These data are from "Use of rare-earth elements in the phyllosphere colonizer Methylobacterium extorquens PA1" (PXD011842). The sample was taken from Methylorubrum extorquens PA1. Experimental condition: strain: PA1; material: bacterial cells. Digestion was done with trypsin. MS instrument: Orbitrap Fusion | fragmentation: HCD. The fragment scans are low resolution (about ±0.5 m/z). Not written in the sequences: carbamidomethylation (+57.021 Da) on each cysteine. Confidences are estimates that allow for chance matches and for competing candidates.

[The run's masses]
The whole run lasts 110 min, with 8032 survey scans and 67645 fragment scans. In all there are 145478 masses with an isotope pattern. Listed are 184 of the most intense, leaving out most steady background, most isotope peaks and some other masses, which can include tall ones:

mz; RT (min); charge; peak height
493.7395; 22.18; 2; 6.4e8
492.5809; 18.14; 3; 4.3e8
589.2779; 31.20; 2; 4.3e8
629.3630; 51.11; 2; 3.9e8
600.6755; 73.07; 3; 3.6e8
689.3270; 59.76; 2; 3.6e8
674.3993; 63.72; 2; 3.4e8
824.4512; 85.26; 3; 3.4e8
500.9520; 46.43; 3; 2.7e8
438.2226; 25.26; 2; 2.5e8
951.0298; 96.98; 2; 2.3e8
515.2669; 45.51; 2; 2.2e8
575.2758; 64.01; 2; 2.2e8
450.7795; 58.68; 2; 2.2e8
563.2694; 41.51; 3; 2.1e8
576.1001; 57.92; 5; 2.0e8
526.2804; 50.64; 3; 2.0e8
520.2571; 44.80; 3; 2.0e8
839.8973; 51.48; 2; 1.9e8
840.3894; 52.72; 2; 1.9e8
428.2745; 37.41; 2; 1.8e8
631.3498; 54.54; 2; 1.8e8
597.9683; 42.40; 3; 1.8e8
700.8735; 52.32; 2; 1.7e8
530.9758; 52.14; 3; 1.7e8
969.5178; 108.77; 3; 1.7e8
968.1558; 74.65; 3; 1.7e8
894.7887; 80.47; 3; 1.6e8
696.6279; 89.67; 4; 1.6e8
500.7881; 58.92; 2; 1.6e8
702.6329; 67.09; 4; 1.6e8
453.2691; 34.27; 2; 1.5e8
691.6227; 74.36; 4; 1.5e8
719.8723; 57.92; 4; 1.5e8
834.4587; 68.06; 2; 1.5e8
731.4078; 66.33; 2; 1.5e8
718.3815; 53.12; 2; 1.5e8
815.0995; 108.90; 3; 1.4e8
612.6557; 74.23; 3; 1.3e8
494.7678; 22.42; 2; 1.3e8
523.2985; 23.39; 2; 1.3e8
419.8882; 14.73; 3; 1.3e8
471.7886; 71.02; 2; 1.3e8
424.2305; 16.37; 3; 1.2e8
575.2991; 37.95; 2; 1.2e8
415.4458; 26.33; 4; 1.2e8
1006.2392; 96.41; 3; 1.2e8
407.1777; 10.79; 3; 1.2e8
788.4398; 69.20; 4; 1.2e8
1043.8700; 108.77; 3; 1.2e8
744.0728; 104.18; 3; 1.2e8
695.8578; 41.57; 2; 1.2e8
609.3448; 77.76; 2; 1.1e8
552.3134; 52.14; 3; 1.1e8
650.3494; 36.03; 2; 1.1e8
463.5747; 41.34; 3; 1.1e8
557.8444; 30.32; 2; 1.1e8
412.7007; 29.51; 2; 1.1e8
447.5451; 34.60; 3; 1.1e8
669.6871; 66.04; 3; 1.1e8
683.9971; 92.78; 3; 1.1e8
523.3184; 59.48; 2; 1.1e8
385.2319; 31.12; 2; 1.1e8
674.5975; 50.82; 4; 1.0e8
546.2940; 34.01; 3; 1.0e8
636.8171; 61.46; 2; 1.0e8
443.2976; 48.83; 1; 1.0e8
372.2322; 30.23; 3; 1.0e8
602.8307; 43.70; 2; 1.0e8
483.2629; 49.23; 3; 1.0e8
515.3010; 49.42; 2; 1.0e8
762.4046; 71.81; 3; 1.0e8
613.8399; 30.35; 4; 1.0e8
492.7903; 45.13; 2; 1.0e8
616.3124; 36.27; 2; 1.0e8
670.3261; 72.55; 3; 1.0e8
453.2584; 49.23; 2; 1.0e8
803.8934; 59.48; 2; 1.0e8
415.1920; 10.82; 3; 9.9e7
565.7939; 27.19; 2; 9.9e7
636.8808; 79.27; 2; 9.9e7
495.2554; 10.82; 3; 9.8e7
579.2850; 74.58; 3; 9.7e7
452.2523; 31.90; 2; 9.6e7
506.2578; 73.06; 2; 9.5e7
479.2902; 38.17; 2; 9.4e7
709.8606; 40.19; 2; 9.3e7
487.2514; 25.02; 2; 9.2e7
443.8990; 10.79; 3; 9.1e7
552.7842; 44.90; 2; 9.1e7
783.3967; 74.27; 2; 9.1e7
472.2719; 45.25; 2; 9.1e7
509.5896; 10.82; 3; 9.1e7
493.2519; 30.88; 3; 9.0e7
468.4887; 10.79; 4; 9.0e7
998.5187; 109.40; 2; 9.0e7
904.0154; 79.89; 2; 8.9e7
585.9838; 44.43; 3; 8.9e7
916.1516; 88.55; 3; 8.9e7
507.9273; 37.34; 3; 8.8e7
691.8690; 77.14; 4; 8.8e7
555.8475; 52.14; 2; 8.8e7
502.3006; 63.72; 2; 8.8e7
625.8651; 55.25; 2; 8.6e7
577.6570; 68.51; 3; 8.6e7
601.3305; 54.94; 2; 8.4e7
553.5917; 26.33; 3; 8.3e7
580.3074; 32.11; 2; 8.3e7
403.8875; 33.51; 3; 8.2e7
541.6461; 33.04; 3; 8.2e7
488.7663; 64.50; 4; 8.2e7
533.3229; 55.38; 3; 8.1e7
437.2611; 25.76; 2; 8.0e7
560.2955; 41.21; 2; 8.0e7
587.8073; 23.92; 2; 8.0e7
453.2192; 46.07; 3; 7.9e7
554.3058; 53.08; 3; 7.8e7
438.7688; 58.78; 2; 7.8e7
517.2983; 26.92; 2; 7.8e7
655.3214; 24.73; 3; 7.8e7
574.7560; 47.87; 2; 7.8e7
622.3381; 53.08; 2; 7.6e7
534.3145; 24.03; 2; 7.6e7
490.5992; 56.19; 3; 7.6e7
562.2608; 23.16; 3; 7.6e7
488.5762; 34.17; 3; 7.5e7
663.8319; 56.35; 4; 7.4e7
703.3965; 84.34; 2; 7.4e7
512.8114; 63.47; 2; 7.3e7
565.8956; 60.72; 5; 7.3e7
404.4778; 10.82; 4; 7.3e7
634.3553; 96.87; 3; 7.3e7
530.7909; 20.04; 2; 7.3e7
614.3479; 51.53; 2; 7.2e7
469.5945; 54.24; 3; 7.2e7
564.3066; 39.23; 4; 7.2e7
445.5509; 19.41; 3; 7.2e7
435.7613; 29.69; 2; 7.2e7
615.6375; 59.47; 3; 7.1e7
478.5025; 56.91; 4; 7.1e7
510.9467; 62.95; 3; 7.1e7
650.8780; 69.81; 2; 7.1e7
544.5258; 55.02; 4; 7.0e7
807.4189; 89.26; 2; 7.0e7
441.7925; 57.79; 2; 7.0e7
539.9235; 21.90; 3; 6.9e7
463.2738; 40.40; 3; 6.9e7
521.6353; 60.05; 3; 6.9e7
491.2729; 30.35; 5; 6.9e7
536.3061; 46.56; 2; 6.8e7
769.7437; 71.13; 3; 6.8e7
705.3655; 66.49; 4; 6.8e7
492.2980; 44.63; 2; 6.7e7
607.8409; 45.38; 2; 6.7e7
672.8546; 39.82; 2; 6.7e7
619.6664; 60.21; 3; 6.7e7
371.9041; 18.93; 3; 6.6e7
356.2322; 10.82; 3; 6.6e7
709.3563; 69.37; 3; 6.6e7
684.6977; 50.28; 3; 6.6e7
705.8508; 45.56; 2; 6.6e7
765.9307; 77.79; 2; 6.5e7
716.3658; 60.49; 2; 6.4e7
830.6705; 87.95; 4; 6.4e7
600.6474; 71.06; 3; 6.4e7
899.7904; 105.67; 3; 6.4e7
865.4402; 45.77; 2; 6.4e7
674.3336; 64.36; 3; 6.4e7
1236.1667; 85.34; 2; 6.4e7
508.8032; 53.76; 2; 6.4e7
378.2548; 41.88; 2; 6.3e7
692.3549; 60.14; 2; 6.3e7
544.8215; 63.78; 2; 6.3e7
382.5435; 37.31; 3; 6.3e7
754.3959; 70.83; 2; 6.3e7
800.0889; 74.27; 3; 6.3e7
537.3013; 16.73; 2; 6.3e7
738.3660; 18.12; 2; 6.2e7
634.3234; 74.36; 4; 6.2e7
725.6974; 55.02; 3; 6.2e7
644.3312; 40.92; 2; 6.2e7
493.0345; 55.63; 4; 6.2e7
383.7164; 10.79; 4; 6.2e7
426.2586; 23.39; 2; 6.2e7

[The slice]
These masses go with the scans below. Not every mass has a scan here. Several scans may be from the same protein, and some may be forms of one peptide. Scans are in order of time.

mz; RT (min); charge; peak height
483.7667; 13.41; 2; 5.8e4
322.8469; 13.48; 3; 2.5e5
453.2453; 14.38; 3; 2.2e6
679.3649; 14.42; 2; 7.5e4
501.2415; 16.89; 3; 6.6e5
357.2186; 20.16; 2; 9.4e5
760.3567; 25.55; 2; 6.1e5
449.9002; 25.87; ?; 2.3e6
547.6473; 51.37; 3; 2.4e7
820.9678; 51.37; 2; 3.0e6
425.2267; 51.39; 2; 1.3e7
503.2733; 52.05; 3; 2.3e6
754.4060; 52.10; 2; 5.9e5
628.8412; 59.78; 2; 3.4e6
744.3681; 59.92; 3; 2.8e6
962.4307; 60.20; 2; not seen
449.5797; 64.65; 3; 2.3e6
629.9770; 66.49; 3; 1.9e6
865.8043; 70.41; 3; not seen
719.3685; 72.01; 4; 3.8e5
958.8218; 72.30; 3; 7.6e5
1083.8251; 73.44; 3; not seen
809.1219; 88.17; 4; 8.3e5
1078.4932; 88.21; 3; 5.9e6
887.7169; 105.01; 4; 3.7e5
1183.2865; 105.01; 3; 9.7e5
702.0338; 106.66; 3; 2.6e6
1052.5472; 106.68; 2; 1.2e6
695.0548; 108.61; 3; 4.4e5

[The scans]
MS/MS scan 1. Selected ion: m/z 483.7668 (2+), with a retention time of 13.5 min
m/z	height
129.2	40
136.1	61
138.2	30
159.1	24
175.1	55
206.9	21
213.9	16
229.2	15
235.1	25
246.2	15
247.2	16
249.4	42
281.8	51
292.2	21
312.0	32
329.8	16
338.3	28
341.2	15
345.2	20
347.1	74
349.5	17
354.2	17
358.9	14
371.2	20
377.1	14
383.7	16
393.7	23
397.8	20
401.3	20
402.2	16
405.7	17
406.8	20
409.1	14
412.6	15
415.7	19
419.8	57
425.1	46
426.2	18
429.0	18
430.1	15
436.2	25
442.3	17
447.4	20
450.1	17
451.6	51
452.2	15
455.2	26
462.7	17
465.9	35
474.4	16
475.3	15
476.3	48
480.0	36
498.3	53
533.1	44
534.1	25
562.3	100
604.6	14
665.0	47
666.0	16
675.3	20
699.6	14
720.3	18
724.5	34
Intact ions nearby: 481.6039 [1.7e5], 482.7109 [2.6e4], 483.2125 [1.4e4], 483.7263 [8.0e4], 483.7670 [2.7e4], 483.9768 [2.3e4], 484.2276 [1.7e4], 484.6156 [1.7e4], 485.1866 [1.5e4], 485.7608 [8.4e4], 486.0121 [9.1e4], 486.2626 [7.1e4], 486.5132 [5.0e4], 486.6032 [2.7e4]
Candidates, best first: {"GAYLHIHR": "99%"}
Source protein: Alpha/beta hydrolase (BK022_03185, A0A1S1P948, Methylorubrum extorquens)
Assignments:
- 175.1: y1
- 312.0: y2
- 425.1: y3
- 562.3: y4
- 281.8: y4^2
- 675.3: y5
- 338.3: y5^2
- 419.8: y6^2
- 129.2: b2
- 292.2: b3
- 136.1: immonium Y
- 426.2: y3 isotope

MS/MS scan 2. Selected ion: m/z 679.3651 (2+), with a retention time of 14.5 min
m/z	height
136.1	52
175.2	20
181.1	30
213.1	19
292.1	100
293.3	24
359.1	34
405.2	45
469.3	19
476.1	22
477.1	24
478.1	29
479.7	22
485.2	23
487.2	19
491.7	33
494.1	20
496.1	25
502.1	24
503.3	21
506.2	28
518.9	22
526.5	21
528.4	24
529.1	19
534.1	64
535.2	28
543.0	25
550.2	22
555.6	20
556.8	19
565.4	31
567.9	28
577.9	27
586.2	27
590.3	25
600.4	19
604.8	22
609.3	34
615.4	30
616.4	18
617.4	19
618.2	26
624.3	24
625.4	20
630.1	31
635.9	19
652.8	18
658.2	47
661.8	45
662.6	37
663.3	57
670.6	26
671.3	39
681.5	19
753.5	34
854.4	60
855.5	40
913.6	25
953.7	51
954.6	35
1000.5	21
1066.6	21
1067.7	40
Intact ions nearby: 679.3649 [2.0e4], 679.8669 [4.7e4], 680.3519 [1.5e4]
Candidates, best first: {"YQIVTEHKPSR": "99%"}
Source protein: Tautomerase family protein (BK022_19260, A0A1S1P173, Methylorubrum extorquens)
Assignments:
- 175.2: y1
- 359.1: y3
- 624.3: y5
- 753.5: y6
- 854.4: y7
- 953.7: y8
- 1066.6: y9
- 534.1: y9^2
- 292.1: b2
- 405.2: b3
- 469.3: y4-18
- 487.2: y4 or b4-17
- 670.6: prec-18^2
- 671.3: prec-17^2
- 855.5: y7 isotope
- 954.6: y8 isotope

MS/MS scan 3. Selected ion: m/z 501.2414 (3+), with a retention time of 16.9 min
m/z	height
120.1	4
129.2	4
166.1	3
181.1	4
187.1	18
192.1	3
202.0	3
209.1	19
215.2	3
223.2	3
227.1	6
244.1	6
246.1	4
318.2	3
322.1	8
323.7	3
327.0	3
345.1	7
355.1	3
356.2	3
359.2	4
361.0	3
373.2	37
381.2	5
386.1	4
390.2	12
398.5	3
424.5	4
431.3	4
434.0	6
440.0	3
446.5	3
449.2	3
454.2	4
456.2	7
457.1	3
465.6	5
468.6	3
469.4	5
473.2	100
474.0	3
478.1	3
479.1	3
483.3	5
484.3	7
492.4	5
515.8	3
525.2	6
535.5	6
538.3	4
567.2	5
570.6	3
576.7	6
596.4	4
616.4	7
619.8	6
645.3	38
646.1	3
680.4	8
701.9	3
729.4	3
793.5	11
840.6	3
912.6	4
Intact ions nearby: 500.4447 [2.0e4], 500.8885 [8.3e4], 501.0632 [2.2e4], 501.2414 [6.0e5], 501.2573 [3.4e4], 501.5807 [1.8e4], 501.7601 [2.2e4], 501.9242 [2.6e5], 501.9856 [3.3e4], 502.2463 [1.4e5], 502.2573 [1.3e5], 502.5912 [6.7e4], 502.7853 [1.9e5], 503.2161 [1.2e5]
Candidates, best first: unidentified

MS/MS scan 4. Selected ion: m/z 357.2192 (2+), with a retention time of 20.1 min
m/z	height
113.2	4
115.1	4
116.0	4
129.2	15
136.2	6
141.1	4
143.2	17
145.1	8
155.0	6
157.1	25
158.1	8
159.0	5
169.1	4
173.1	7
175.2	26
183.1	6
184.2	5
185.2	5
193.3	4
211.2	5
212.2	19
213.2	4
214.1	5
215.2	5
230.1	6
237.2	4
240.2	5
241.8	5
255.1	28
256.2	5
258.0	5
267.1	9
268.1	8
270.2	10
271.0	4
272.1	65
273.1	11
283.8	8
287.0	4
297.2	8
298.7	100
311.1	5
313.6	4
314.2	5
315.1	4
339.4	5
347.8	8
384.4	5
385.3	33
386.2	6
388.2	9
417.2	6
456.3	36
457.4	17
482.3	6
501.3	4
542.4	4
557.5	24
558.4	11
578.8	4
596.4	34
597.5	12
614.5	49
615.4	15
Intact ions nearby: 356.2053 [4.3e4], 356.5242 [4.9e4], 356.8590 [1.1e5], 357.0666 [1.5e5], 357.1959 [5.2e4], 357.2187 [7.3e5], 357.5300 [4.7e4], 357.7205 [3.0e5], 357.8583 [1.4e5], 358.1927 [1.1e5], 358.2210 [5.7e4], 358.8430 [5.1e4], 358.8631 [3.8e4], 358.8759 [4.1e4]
Candidates, best first: {"VGTAIPR": "99%"}
Source protein: DUF1236 domain-containing protein (KEC54_26790, A0AAX3WHE4, Methylorubrum extorquens)
Assignments:
- 175.2: y1
- 272.1: y2
- 385.3: y3
- 456.3: y4
- 557.5: y5
- 614.5: y6
- 157.1: b2
- 255.1: y2-17
- 298.7: y6-18^2
- 240.2: b3-18
- 129.2: a2
- 230.1: a3
- 386.2: y3 isotope
- 558.4: y5 isotope
- 615.4: y6 isotope

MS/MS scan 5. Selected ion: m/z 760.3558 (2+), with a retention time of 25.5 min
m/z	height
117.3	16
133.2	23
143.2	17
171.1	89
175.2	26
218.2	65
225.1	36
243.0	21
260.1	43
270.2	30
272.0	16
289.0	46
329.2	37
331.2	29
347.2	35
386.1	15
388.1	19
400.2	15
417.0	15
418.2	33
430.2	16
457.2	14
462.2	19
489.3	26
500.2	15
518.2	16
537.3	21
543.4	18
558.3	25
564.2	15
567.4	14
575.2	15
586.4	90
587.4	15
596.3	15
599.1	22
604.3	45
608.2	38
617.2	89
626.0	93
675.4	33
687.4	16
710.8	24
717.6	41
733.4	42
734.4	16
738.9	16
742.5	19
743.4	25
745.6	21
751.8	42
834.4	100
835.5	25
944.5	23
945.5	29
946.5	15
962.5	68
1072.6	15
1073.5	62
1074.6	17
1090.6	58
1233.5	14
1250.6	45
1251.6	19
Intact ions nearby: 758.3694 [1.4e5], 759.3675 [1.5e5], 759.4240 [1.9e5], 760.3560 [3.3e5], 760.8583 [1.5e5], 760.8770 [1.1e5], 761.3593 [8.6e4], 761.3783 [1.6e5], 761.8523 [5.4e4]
Candidates, best first: {"VAVCQQTEDAAEAK": "99%"}
Source protein: DNA mismatch repair protein MutS (mutS, A0AAX3WD35, Methylorubrum extorquens)
Assignments:
- 218.2: y2
- 347.2: y3
- 418.2: y4
- 489.3: y5
- 604.3: y6
- 733.4: y7
- 834.4: y8
- 962.5: y9
- 1090.6: y10
- 1250.6: y11
- 626.0: y11^2
- 675.4: y12^2
- 710.8: y13^2
- 171.1: b2
- 270.2: b3
- 430.2: b4
- 558.3: b5
- 329.2: y3-18
- 400.2: y4-18
- 944.5: y9-18
- 945.5: y9-17
- 1072.6: y10-18
- 1233.5: y11-17
- 143.2: a2
- 734.4: y7 isotope
- 835.5: y8 isotope
- 946.5: y9-17 isotope
- 1251.6: y11 isotope

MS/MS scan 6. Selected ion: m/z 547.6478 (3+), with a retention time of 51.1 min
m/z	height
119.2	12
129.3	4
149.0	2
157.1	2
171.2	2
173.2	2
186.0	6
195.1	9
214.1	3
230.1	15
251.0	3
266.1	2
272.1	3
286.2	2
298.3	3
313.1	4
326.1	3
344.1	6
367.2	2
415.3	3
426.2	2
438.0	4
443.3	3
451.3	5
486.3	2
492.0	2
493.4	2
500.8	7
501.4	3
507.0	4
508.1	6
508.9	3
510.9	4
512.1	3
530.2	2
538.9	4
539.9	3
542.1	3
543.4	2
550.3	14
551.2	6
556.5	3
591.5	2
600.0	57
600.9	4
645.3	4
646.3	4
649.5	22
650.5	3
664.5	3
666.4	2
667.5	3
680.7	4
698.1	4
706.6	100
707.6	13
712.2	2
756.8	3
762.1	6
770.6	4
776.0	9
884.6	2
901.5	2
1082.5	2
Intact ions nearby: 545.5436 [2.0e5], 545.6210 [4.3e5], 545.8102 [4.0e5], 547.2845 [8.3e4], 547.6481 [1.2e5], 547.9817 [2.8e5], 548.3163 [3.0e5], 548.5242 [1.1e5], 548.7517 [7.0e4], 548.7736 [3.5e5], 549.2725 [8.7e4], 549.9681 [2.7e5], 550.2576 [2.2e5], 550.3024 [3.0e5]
Candidates, best first: {"TQNVVVVQMITRPR": "99%"}
Source protein: Tautomerase family protein (BK022_19260, A0A1S1P173, Methylorubrum extorquens)
Assignments:
- 272.1: y2
- 901.5: y7
- 451.3: y7^2
- 550.3: y9^2
- 600.0: y10^2
- 649.5: y11^2
- 706.6: y12^2
- 770.6: y13^2
- 230.1: b2
- 344.1: b3
- 443.3: b4
- 157.1: y1-18

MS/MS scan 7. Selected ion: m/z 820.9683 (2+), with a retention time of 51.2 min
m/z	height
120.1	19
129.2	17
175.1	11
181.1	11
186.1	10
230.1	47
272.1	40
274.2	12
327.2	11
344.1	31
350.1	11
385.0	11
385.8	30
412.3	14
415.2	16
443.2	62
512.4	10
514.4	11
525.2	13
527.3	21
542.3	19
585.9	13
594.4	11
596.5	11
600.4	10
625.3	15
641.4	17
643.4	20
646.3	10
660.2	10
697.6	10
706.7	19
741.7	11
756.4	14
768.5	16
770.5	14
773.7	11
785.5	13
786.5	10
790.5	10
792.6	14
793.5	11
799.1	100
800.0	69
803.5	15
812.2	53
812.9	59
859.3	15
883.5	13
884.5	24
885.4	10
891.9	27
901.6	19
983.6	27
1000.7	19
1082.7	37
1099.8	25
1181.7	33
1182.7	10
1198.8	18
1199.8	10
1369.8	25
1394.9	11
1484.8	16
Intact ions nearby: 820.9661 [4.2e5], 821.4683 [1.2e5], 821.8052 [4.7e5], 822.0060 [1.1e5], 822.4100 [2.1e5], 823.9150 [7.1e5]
Same neutral mass as scan 6, in a different charge state and at about the same time. Recurring here: scan 6's b2, b3, b4, y2, y7, y12^2 and y13^2.
Candidates, best first: {"TQNVVVVQMITRPR": "99%"}
Source protein: Tautomerase family protein (BK022_19260, A0A1S1P173, Methylorubrum extorquens)
Assignments:
- 175.1: y1
- 272.1: y2
- 773.7: y6
- 901.6: y7
- 1000.7: y8
- 1099.8: y9
- 1198.8: y10
- 706.7: y12^2
- 770.5: y13^2
- 230.1: b2
- 344.1: b3
- 443.2: b4
- 542.3: b5
- 641.4: b6
- 1369.8: b12
- 512.4: y4-17
- 625.3: y5-17
- 756.4: y6-17
- 883.5: y7-18
- 884.5: y7-17
- 983.6: y8-17
- 1082.7: y9-17
- 1181.7: y10-17
- 1394.9: y12-17
- 327.2: b3-17
- 525.2: b5-17
- 415.2: a4
- 514.4: a5
- 812.2: prec-18^2
- 812.9: prec-17^2
- 885.4: y7-17 isotope
- 1182.7: y10-17 isotope
- 1199.8: y10 isotope

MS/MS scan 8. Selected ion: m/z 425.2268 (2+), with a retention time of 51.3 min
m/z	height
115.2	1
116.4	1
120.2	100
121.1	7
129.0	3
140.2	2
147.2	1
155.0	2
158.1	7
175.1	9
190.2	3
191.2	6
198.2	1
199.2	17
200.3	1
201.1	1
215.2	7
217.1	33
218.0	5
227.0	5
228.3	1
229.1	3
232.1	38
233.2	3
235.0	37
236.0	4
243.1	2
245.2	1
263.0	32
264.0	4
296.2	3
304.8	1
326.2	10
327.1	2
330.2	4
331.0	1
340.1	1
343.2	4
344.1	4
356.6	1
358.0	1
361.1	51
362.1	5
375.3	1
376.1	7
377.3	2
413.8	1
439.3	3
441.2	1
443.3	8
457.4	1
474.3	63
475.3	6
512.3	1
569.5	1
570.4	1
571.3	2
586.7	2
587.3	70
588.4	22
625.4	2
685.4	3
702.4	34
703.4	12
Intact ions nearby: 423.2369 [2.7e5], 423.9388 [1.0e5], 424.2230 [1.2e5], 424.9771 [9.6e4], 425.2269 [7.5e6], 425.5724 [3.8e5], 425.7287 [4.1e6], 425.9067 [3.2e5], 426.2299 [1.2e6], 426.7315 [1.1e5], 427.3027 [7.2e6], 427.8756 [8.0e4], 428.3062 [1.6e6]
Candidates, best first: {"FDLIEGR": "99%"}
Source protein: Tautomerase family protein (BK022_19260, A0A1S1P173, Methylorubrum extorquens)
Assignments:
- 175.1: y1
- 232.1: y2
- 361.1: y3
- 474.3: y4
- 587.3: y5
- 702.4: y6
- 263.0: b2
- 376.1: b3
- 158.1: y1-17
- 215.2: y2-17
- 344.1: y3-17
- 685.4: y6-17
- 235.0: a2
- 362.1: y3 isotope
- 377.3: b3 isotope
- 475.3: y4 isotope
- 588.4: y5 isotope
- 703.4: y6 isotope

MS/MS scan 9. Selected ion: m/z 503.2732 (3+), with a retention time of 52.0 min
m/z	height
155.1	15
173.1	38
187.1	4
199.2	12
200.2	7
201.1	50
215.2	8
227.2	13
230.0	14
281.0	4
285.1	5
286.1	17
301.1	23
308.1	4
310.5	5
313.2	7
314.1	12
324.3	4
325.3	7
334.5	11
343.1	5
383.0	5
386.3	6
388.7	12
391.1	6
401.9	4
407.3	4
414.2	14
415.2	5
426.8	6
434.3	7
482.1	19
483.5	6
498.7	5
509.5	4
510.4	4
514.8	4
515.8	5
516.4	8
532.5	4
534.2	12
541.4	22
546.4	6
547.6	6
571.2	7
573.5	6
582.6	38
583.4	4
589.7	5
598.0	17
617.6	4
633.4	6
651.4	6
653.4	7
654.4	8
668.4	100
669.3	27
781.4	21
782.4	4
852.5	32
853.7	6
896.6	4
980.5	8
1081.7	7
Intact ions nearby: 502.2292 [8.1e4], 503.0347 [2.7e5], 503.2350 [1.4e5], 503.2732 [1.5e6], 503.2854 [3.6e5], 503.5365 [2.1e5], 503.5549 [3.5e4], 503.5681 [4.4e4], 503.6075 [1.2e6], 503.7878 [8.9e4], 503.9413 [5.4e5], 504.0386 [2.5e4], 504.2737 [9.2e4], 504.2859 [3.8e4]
Candidates, best first: {"AEILTQALPHMQR": "99%"}
Source protein: Acetylglutamate kinase (argB, A0A1P8QUI4, Methylorubrum extorquens)
Assignments:
- 434.3: y3
- 571.2: y4
- 668.4: y5
- 781.4: y6
- 852.5: y7
- 426.8: y7^2
- 980.5: y8
- 1081.7: y9
- 541.4: y9^2
- 598.0: y10^2
- 654.4: y11^2
- 201.1: b2
- 314.1: b3
- 173.1: a2
- 669.3: y5 isotope
- 782.4: y6 isotope
- 853.7: y7 isotope

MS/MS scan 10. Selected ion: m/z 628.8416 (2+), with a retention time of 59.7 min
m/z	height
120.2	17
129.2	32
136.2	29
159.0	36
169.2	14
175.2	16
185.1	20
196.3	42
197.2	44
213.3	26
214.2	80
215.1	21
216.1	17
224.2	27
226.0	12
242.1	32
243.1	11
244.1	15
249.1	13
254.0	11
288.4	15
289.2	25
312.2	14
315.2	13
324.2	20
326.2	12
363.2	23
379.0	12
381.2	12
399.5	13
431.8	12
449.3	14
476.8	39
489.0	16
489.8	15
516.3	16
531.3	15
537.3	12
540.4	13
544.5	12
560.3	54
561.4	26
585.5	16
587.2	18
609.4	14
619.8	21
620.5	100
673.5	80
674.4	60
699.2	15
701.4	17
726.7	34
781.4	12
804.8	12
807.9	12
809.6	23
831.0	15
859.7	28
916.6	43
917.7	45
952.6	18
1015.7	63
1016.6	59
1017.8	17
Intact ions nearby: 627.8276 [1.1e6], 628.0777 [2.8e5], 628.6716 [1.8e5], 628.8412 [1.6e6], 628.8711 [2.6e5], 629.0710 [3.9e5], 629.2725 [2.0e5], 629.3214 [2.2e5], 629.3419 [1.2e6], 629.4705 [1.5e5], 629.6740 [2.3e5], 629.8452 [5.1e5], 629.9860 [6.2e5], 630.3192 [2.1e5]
Candidates, best first: {"QIVGWIAAEGGR": "99%"}
Source protein: Acetylglutamate kinase (argB, A0A1P8QUI4, Methylorubrum extorquens)
Assignments:
- 175.2: y1
- 289.2: y3
- 560.3: y6
- 673.5: y7
- 859.7: y8
- 916.6: y9
- 1015.7: y10
- 242.1: b2
- 224.2: b2-18
- 324.2: b3-17
- 381.2: b4-17
- 214.2: a2 or y2-18
- 619.8: prec-18^2
- 159.0: immonium W
- 561.4: y6 isotope

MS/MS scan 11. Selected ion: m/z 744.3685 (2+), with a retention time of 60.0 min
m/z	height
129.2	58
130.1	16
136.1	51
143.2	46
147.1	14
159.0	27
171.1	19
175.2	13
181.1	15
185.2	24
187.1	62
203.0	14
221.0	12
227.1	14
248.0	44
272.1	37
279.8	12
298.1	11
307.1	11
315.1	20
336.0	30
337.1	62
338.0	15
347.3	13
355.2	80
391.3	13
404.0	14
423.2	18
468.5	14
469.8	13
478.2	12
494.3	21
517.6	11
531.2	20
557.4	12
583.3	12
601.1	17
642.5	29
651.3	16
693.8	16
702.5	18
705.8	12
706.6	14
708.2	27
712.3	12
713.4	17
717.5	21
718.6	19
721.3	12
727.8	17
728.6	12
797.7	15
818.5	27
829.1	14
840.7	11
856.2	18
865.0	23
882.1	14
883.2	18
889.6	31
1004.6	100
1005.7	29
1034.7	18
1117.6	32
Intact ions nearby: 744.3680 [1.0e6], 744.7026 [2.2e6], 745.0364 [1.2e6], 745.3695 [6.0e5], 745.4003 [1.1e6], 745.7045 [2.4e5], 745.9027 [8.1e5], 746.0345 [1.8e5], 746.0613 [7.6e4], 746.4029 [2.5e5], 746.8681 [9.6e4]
Candidates, best first: unassigned

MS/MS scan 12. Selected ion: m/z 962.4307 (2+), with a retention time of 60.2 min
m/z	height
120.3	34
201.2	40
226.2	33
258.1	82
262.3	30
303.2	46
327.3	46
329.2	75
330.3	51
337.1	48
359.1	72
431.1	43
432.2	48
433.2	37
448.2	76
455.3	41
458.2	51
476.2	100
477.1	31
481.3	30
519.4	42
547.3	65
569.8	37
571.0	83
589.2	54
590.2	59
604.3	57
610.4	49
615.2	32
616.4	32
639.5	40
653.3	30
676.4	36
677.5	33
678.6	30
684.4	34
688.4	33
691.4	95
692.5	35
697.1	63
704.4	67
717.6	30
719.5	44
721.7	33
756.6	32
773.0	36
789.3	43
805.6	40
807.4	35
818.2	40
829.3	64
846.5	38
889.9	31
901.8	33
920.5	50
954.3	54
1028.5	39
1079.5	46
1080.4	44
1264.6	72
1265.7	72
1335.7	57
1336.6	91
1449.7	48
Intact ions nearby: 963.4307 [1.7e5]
Candidates, best first: {"AGEAFIANACDLSGDEAGR": "99%"}
Source protein: DNA mismatch repair protein MutS (mutS, A0AAX3WD35, Methylorubrum extorquens)
Assignments:
- 303.2: y3
- 432.2: y4
- 547.3: y5
- 604.3: y6
- 691.4: y7
- 1079.5: y10
- 1264.6: y12
- 1335.7: y13
- 258.1: b3
- 329.2: b4
- 476.2: b5
- 589.2: b6
- 477.1: b5 isotope
- 692.5: y7 isotope

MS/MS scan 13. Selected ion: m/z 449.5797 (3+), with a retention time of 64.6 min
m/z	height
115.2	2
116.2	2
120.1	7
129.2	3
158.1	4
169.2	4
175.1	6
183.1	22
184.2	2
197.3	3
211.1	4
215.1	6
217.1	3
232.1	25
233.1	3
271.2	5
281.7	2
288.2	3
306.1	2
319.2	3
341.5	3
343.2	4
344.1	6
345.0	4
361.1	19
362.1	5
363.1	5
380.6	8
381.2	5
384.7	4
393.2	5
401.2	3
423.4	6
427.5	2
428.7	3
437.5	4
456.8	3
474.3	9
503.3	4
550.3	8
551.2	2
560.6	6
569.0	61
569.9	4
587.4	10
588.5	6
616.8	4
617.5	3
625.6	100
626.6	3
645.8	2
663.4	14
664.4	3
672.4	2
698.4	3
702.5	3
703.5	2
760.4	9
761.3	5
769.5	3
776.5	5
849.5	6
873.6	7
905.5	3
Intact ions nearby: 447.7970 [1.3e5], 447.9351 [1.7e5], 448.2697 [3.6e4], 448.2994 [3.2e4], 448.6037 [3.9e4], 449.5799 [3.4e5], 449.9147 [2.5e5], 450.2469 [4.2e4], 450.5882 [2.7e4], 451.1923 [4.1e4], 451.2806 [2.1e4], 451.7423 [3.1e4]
Relative to scan 8, this peptide measures about 497.28 Da heavier. The peaks in common include scan 8's y1, y2, y3, y4, y5 and y6. Moved by the same mass: that scan's b2 to 760.4 (b6 here), b3 to 873.6 (b7 here).
Candidates, best first: {"PLMRFDLIEGR": "99%"}
Source protein: Tautomerase family protein (BK022_19260, A0A1S1P173, Methylorubrum extorquens)
Assignments:
- 175.1: y1
- 232.1: y2
- 361.1: y3
- 474.3: y4
- 587.4: y5
- 702.5: y6
- 849.5: y7
- 503.3: y8^2
- 569.0: y9^2
- 625.6: y10^2
- 211.1: b2
- 760.4: b6
- 873.6: b7
- 183.1: a2
- 120.1: immonium F
- 362.1: y3 isotope
- 761.3: b6 isotope

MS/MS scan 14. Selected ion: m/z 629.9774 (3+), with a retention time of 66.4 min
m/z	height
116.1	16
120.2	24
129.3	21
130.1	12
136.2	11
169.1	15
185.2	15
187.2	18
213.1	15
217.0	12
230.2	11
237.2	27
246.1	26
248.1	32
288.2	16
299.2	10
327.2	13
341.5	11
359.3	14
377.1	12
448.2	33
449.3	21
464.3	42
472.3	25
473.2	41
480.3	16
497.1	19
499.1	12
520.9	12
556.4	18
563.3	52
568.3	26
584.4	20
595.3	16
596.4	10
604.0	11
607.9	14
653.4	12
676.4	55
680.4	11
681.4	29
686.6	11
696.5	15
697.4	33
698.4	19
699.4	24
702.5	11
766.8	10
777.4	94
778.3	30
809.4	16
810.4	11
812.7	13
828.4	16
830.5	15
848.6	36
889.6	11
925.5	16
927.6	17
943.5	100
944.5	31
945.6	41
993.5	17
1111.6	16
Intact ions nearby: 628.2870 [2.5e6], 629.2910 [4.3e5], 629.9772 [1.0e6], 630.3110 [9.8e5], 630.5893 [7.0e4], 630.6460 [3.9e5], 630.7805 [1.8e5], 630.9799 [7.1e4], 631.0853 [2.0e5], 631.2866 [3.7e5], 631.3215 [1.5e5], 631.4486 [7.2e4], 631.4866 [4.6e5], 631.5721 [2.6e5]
Candidates, best first: {"MIDHALFDPATIDAETK": "99%"}
Source protein: Alpha/beta hydrolase (BK022_03185, A0A1S1P948, Methylorubrum extorquens)
Assignments:
- 248.1: y2
- 377.1: y3
- 448.2: y4
- 563.3: y5
- 676.4: y6
- 777.4: y7
- 848.6: y8
- 945.6: y9
- 473.2: y9^2
- 696.5: y13^2
- 497.1: b4
- 568.3: b5
- 681.4: b6
- 341.5: b6^2
- 828.4: b7
- 943.5: b8
- 472.3: b8^2
- 520.9: b9^2
- 1111.6: b10
- 556.4: b10^2
- 230.2: y2-18
- 927.6: y9-18
- 653.4: a6
- 120.2: immonium F
- 778.3: y7 isotope
- 944.5: b8 isotope

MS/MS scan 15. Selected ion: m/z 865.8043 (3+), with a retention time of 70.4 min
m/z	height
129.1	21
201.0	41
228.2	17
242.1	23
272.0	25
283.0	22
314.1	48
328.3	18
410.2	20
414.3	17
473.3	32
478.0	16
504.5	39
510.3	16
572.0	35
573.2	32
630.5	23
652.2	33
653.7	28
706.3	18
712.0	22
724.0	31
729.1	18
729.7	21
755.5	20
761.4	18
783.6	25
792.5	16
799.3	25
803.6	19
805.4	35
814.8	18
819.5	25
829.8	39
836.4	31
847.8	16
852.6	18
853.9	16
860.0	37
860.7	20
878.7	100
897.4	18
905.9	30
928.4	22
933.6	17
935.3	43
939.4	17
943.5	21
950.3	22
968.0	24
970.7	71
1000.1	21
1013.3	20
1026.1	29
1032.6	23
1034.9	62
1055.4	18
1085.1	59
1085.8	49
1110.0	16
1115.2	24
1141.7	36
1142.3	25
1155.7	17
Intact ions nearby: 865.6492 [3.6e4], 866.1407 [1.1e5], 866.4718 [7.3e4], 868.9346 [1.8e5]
Compared with scan 9, the neutral mass is about 1087.59 Da heavier. Shared peaks include scan 9's b2 and b3. Shifted by that mass, divided by the ion's charge: that scan's y7^2 to 970.7 (y16^2 here), y9^2 to 1085.1 (y18^2 here), y10^2 to 1141.7 (y19^2 here).
Candidates, best first: {"AEILTQALPHMQRYDQEIVVIK": "99%"}
Source protein: Acetylglutamate kinase (argB, A0A1P8QUI4, Methylorubrum extorquens)
Assignments:
- 943.5: y8
- 829.8: y13^2
- 878.7: y14^2
- 935.3: y15^2
- 970.7: y16^2
- 1034.9: y17^2
- 1085.1: y18^2
- 724.0: y18^3
- 1141.7: y19^2
- 799.3: y20^3
- 201.0: b2
- 314.1: b3
- 1013.3: b17^2
- 129.1: y1-18
- 242.1: y2-18
- 510.3: b5-18
- 761.4: y12^2 or y19^3
- 860.0: prec-18^3

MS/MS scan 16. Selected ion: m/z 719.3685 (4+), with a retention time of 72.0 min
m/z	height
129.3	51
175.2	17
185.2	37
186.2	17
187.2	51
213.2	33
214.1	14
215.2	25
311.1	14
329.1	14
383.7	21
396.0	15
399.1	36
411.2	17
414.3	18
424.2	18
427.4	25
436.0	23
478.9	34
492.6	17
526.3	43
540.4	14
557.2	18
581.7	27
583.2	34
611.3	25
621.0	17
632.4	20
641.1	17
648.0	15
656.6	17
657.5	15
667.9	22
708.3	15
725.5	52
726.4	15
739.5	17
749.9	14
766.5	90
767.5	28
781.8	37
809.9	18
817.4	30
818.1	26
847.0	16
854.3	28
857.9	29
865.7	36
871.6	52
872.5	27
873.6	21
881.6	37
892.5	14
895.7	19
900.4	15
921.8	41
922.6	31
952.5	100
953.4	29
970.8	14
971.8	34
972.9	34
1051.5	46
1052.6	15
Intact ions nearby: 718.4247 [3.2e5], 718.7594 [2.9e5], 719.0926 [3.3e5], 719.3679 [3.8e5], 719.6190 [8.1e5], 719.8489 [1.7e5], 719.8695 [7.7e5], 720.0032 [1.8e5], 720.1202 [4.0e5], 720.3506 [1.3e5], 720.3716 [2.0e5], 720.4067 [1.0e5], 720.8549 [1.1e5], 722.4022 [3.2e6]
Candidates, best first: {"TIKDPDSNIEQAIDLGLVGEPEHVER": "99%"}
Source protein: Acetylglutamate kinase (argB, A0A1P8QUI4, Methylorubrum extorquens)
Assignments:
- 175.2: y1
- 540.4: y4
- 766.5: y6
- 952.5: y8
- 1051.5: y9
- 526.3: y9^2
- 611.3: y11^2
- 667.9: y12^2
- 725.5: y13^2
- 781.8: y14^2
- 817.4: y15^2
- 881.6: y16^2
- 215.2: b2
- 871.6: b8
- 557.2: b10^2
- 739.5: b7-18
- 847.0: b16-18^2
- 187.2: a2
- 767.5: y6 isotope
- 872.5: b8 isotope
- 953.4: y8 isotope
- 1052.6: y9 isotope

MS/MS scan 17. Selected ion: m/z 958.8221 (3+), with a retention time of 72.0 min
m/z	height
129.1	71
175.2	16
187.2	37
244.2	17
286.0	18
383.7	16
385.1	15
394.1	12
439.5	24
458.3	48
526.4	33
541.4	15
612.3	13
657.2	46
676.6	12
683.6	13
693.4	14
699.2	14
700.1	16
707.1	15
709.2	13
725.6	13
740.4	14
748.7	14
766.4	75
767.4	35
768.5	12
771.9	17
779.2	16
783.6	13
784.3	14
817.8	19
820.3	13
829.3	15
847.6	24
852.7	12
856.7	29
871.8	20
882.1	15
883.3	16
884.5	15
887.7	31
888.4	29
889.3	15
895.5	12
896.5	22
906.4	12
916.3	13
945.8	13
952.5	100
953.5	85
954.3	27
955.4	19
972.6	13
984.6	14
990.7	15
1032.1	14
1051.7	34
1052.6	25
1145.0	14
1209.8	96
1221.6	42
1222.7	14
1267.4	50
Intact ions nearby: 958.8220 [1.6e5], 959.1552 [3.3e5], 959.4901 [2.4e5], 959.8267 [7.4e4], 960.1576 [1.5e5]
Same neutral mass as scan 16, in a different charge state and at about the same time. Recurring here: scan 16's y1, y6, y8, y9, y9^2, y13^2 and y15^2.
Candidates, best first: {"TIKDPDSNIEQAIDLGLVGEPEHVER": "90%"}
Source protein: Acetylglutamate kinase (argB, A0A1P8QUI4, Methylorubrum extorquens)
Assignments:
- 175.2: y1
- 766.4: y6
- 383.7: y6^2
- 895.5: y7
- 952.5: y8
- 1051.7: y9
- 526.4: y9^2
- 1221.6: y11
- 725.6: y13^2
- 817.8: y15^2
- 707.1: y19^3
- 887.7: y24^3
- 458.3: b4
- 984.6: b9
- 657.2: b12^2
- 990.7: b19^2
- 740.4: b7-17
- 187.2: a2
- 767.4: y6 isotope
- 1052.6: y9 isotope
- 1222.7: y11 isotope

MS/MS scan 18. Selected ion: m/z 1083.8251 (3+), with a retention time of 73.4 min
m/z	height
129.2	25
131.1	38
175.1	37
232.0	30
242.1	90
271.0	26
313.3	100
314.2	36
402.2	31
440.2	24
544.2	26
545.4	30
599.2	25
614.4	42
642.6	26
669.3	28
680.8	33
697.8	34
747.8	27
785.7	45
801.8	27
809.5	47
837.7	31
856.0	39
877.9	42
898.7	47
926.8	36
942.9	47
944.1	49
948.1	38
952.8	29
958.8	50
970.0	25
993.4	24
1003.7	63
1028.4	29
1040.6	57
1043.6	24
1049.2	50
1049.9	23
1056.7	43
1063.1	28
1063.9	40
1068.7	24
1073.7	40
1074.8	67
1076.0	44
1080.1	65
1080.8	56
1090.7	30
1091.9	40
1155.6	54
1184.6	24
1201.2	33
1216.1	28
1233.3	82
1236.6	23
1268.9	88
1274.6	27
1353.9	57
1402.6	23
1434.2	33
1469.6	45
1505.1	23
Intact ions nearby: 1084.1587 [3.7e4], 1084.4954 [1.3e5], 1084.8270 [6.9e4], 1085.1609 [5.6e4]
Candidates, best first: {"LQAACGIAPADVM(ox)VSTVENTDEDWSFGHGR": "90%"}
Source protein: a variant or close relative of Tautomerase family protein (BK022_19260, A0A1S1P173, Methylorubrum extorquens)
Assignments:
- 175.1: y1
- 232.0: y2
- 1090.7: y9
- 1091.9: y19^2
- 1184.6: y21^2
- 1233.3: y22^2
- 1268.9: y23^2
- 1353.9: y25^2
- 1469.6: y27^2
- 1505.1: y28^2
- 1003.7: y28^3
- 242.1: b2
- 313.3: b3
- 544.2: b5
- 785.7: b8
- 1068.7: b11
- 801.8: b16^2
- 1080.8: b21^2
- 1402.6: y12-18

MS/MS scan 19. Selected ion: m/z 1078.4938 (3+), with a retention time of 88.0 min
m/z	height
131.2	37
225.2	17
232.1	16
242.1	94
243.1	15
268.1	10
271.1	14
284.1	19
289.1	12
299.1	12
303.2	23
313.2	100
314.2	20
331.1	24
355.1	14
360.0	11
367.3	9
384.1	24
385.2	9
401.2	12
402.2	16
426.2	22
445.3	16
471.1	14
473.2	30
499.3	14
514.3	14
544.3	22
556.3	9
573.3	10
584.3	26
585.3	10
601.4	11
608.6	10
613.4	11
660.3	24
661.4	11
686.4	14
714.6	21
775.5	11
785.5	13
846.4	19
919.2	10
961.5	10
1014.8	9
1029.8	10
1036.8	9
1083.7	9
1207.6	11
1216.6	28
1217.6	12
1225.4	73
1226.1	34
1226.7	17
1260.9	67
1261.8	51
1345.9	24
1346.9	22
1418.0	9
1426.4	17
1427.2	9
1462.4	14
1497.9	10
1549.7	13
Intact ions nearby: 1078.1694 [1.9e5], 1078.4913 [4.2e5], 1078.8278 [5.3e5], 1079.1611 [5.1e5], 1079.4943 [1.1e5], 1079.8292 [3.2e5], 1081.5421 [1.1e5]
Against scan 18, this peptide measures about 15.99 Da lighter. Recurring here: that scan's b2, b3, b5, b8 and y2. Moved by the same mass, divided by the ion's charge: that scan's y19^2 to 1083.7, y22^2 to 1225.4, y23^2 to 1260.9, y25^2 to 1345.9.
Candidates, best first: {"LQAACGIAPADVMVSTVENTDEDWSFGHGR": "99%"}
Source protein: a variant or close relative of Tautomerase family protein (BK022_19260, A0A1S1P173, Methylorubrum extorquens)
Assignments:
- 232.1: y2
- 426.2: y4
- 573.3: y5
- 660.3: y6
- 846.4: y7
- 961.5: y8
- 1549.7: y13
- 775.5: y13^2
- 919.2: y16^2
- 1083.7: y19^2
- 1225.4: y22^2
- 1260.9: y23^2
- 1345.9: y25^2
- 242.1: b2
- 313.2: b3
- 544.3: b5
- 601.4: b6
- 785.5: b8
- 225.2: b2-17
- 367.3: b4-17
- 661.4: y6 isotope

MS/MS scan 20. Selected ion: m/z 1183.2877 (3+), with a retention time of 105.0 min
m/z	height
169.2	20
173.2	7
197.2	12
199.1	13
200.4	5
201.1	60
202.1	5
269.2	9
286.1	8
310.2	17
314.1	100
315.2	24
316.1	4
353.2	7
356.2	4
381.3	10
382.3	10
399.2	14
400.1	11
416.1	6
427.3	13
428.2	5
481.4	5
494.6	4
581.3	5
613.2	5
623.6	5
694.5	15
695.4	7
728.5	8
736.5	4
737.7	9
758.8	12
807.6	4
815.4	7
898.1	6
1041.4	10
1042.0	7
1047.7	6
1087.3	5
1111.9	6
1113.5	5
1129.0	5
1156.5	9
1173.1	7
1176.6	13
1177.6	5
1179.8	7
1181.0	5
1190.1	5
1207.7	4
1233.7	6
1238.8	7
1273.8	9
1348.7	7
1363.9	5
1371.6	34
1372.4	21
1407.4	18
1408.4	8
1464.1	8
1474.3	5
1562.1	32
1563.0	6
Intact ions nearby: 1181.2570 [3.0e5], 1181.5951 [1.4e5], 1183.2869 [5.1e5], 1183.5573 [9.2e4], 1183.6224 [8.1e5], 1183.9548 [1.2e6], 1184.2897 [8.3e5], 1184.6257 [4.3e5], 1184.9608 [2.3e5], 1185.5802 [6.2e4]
Candidates, best first: {"AELIPVLAPVAYGEDGKTYNVNADTFAGAIAGALR": "90%"}
Source protein: Acetylglutamate kinase (argB, A0A1P8QUI4, Methylorubrum extorquens)
Assignments:
- 416.1: y4
- 728.5: y8
- 1047.7: y11
- 1233.7: y13
- 1156.5: y23^2
- 1371.6: y27^2
- 1041.4: y31^3
- 201.1: b2
- 314.1: b3
- 427.3: b4
- 623.6: b6
- 736.5: b7
- 807.6: b8
- 173.2: a2
- 286.1: a3
- 399.2: y4-17 or a4
- 428.2: b4 isotope

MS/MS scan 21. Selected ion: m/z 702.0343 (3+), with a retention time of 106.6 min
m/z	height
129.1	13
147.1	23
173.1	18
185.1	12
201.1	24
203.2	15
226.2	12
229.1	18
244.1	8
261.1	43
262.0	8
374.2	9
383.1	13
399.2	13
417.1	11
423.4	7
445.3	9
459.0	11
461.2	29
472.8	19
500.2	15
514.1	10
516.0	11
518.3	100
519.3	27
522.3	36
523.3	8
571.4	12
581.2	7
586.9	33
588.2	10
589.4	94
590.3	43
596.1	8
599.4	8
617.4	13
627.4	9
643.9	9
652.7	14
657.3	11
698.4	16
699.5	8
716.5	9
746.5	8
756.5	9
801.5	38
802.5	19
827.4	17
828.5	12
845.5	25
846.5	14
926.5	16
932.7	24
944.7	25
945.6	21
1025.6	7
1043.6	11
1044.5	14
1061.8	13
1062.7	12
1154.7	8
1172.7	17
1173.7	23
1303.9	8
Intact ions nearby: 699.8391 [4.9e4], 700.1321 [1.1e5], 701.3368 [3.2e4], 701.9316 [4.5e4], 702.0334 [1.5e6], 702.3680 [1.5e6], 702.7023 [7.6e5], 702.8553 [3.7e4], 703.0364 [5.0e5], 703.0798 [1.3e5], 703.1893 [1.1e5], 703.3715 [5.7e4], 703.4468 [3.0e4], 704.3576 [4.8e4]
Candidates, best first: {"VTDEATVEVVEMVLAGSINK": "99%"}
Source protein: Acetylglutamate kinase (argB, A0A1P8QUI4, Methylorubrum extorquens)
Assignments:
- 147.1: y1
- 261.1: y2
- 374.2: y3
- 461.2: y4
- 518.3: y5
- 589.4: y6
- 801.5: y8
- 932.7: y9
- 581.2: y11^2
- 201.1: b2
- 445.3: b4
- 617.4: b6
- 716.5: b7
- 845.5: b8
- 423.4: b8^2
- 522.3: b10^2
- 1172.7: b11
- 586.9: b11^2
- 129.1: y1-18
- 571.4: y6-18
- 1044.5: y10-17
- 599.4: b6-18
- 698.4: b7-18
- 827.4: b8-18
- 926.5: b9-18
- 1025.6: b10-18
- 1154.7: b11-18
- 173.1: a2
- 1043.6: b10 or y10-18
- 519.3: y5 isotope
- 590.3: y6 isotope
- 699.5: b7-18 isotope
- 802.5: y8 isotope
- 846.5: b8 isotope

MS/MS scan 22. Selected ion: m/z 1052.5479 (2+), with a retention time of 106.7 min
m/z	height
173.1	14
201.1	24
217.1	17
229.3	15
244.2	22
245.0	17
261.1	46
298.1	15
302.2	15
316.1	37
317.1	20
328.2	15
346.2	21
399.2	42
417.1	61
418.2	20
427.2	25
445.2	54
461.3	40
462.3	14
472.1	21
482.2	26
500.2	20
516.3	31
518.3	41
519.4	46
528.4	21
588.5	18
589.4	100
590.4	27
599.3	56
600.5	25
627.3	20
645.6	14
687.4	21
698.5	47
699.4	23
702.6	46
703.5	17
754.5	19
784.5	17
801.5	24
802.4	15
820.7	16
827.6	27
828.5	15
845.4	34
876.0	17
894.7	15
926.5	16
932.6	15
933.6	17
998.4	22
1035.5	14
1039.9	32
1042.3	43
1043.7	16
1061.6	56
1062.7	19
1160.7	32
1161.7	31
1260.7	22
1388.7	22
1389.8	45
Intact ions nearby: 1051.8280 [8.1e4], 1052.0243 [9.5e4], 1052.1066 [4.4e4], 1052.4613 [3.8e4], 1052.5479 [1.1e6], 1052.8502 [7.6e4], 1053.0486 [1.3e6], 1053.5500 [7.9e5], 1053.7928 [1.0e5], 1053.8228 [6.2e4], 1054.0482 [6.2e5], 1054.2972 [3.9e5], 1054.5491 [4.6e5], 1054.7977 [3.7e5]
Same neutral mass as scan 21, in a different charge state and at about the same time. Recurring here: scan 21's b4, b8, y2, y4, y5, y6, y8 and y9.
Candidates, best first: {"VTDEATVEVVEMVLAGSINK": "99%"}
Source protein: Acetylglutamate kinase (argB, A0A1P8QUI4, Methylorubrum extorquens)
Assignments:
- 261.1: y2
- 461.3: y4
- 518.3: y5
- 589.4: y6
- 702.6: y7
- 801.5: y8
- 932.6: y9
- 1061.6: y10
- 1160.7: y11
- 1388.7: y13
- 201.1: b2
- 316.1: b3
- 445.2: b4
- 516.3: b5
- 845.4: b8
- 244.2: y2-17
- 500.2: y5-18
- 784.5: y8-17
- 427.2: b4-18
- 599.3: b6-18
- 827.6: b8-18
- 926.5: b9-18
- 173.1: a2
- 462.3: y4 isotope
- 590.4: y6 isotope
- 703.5: y7 isotope
- 802.4: y8 isotope
- 828.5: b8-18 isotope
- 1062.7: y10 isotope

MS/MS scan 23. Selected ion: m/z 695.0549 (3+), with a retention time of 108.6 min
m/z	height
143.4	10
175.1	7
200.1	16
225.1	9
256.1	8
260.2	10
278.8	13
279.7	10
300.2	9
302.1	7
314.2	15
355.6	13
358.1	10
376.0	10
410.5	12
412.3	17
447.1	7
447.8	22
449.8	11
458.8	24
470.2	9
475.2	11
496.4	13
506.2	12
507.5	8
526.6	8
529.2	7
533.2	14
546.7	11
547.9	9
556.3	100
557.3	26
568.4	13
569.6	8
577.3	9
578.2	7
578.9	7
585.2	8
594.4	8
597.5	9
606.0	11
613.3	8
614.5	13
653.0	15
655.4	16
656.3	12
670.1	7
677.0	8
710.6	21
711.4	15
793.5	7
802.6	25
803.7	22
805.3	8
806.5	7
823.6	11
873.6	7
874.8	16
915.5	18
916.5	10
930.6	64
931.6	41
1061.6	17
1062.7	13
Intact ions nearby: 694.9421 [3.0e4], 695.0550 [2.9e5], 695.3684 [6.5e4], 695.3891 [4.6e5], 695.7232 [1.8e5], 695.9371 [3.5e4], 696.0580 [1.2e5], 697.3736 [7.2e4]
Candidates, best first: {"QNALIAVLAQMGAFVPAAAAR": "99%"}
Source protein: DNA mismatch repair protein MutS (mutS, A0AAX3WD35, Methylorubrum extorquens)
Assignments:
- 175.1: y1
- 556.3: y6
- 278.8: y6^2
- 655.4: y7
- 802.6: y8
- 873.6: y9
- 930.6: y10
- 1061.6: y11
- 314.2: b3
- 710.6: b7
- 823.6: b8
- 577.3: b11^2
- 606.0: b12^2
- 594.4: b6-17
- 568.4: b11-18^2
- 557.3: y6 isotope
- 931.6: y10 isotope
- 1062.7: y11 isotope

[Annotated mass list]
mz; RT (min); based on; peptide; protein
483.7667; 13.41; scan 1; GAYLHIHR; Alpha/beta hydrolase (A0A1S1P948)
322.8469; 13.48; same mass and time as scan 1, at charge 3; GAYLHIHR; Alpha/beta hydrolase (A0A1S1P948)
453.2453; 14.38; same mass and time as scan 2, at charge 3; YQIVTEHKPSR; Tautomerase family protein (A0A1S1P173)
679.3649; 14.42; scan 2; YQIVTEHKPSR; Tautomerase family protein (A0A1S1P173)
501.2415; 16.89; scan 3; not assigned; -
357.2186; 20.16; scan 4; VGTAIPR; DUF1236 domain-containing protein (A0AAX3WHE4)
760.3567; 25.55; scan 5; VAVCQQTEDAAEAK; mutS
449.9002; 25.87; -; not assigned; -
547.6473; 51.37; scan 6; TQNVVVVQMITRPR; Tautomerase family protein (A0A1S1P173)
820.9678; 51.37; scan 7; TQNVVVVQMITRPR; Tautomerase family protein (A0A1S1P173)
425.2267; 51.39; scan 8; FDLIEGR; Tautomerase family protein (A0A1S1P173)
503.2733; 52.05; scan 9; AEILTQALPHMQR; argB
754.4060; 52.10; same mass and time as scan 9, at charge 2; AEILTQALPHMQR; argB
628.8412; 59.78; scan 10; QIVGWIAAEGGR; argB
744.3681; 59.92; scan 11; not assigned; -
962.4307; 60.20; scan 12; AGEAFIANACDLSGDEAGR; mutS
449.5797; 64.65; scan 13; PLMRFDLIEGR; Tautomerase family protein (A0A1S1P173)
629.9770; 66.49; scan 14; MIDHALFDPATIDAETK; Alpha/beta hydrolase (A0A1S1P948)
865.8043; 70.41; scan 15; AEILTQALPHMQRYDQEIVVIK; argB
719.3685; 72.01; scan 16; TIKDPDSNIEQAIDLGLVGEPEHVER; argB
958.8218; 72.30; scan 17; TIKDPDSNIEQAIDLGLVGEPEHVER; argB
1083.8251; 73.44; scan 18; LQAACGIAPADVM(ox)VSTVENTDEDWSFGHGR; a variant or close relative of Tautomerase family protein (A0A1S1P173)
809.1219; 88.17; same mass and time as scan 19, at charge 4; LQAACGIAPADVMVSTVENTDEDWSFGHGR; a variant or close relative of Tautomerase family protein (A0A1S1P173)
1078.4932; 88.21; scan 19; LQAACGIAPADVMVSTVENTDEDWSFGHGR; a variant or close relative of Tautomerase family protein (A0A1S1P173)
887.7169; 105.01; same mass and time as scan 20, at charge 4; AELIPVLAPVAYGEDGKTYNVNADTFAGAIAGALR; argB
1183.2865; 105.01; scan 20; AELIPVLAPVAYGEDGKTYNVNADTFAGAIAGALR; argB
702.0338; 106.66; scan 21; VTDEATVEVVEMVLAGSINK; argB
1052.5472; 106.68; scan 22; VTDEATVEVVEMVLAGSINK; argB
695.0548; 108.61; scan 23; QNALIAVLAQMGAFVPAAAAR; mutS

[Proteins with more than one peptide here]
- Scans 1 and 14: 2 peptides of Alpha/beta hydrolase (BK022_03185, A0A1S1P948, Methylorubrum extorquens). These scans cover residues 1-17 and 86-93 of its 316 residues.
- Scans 2, 6, 7, 8, 13, 18 and 19: 5 peptides of Tautomerase family protein (BK022_19260, A0A1S1P173, Methylorubrum extorquens) or of its close relatives.
- Scans 5, 12 and 23: 3 peptides of DNA mismatch repair protein MutS (mutS, A0AAX3WD35, Methylorubrum extorquens). These scans cover residues 110-123, 638-656 and 674-694 of its 916 residues.
- Scans 9, 10, 15, 16, 17, 20, 21 and 22: 6 peptides of Acetylglutamate kinase (argB, A0A1P8QUI4, Methylorubrum extorquens). These scans cover residues 12-33, 91-122, 142-167 and 176-210 of its 298 residues.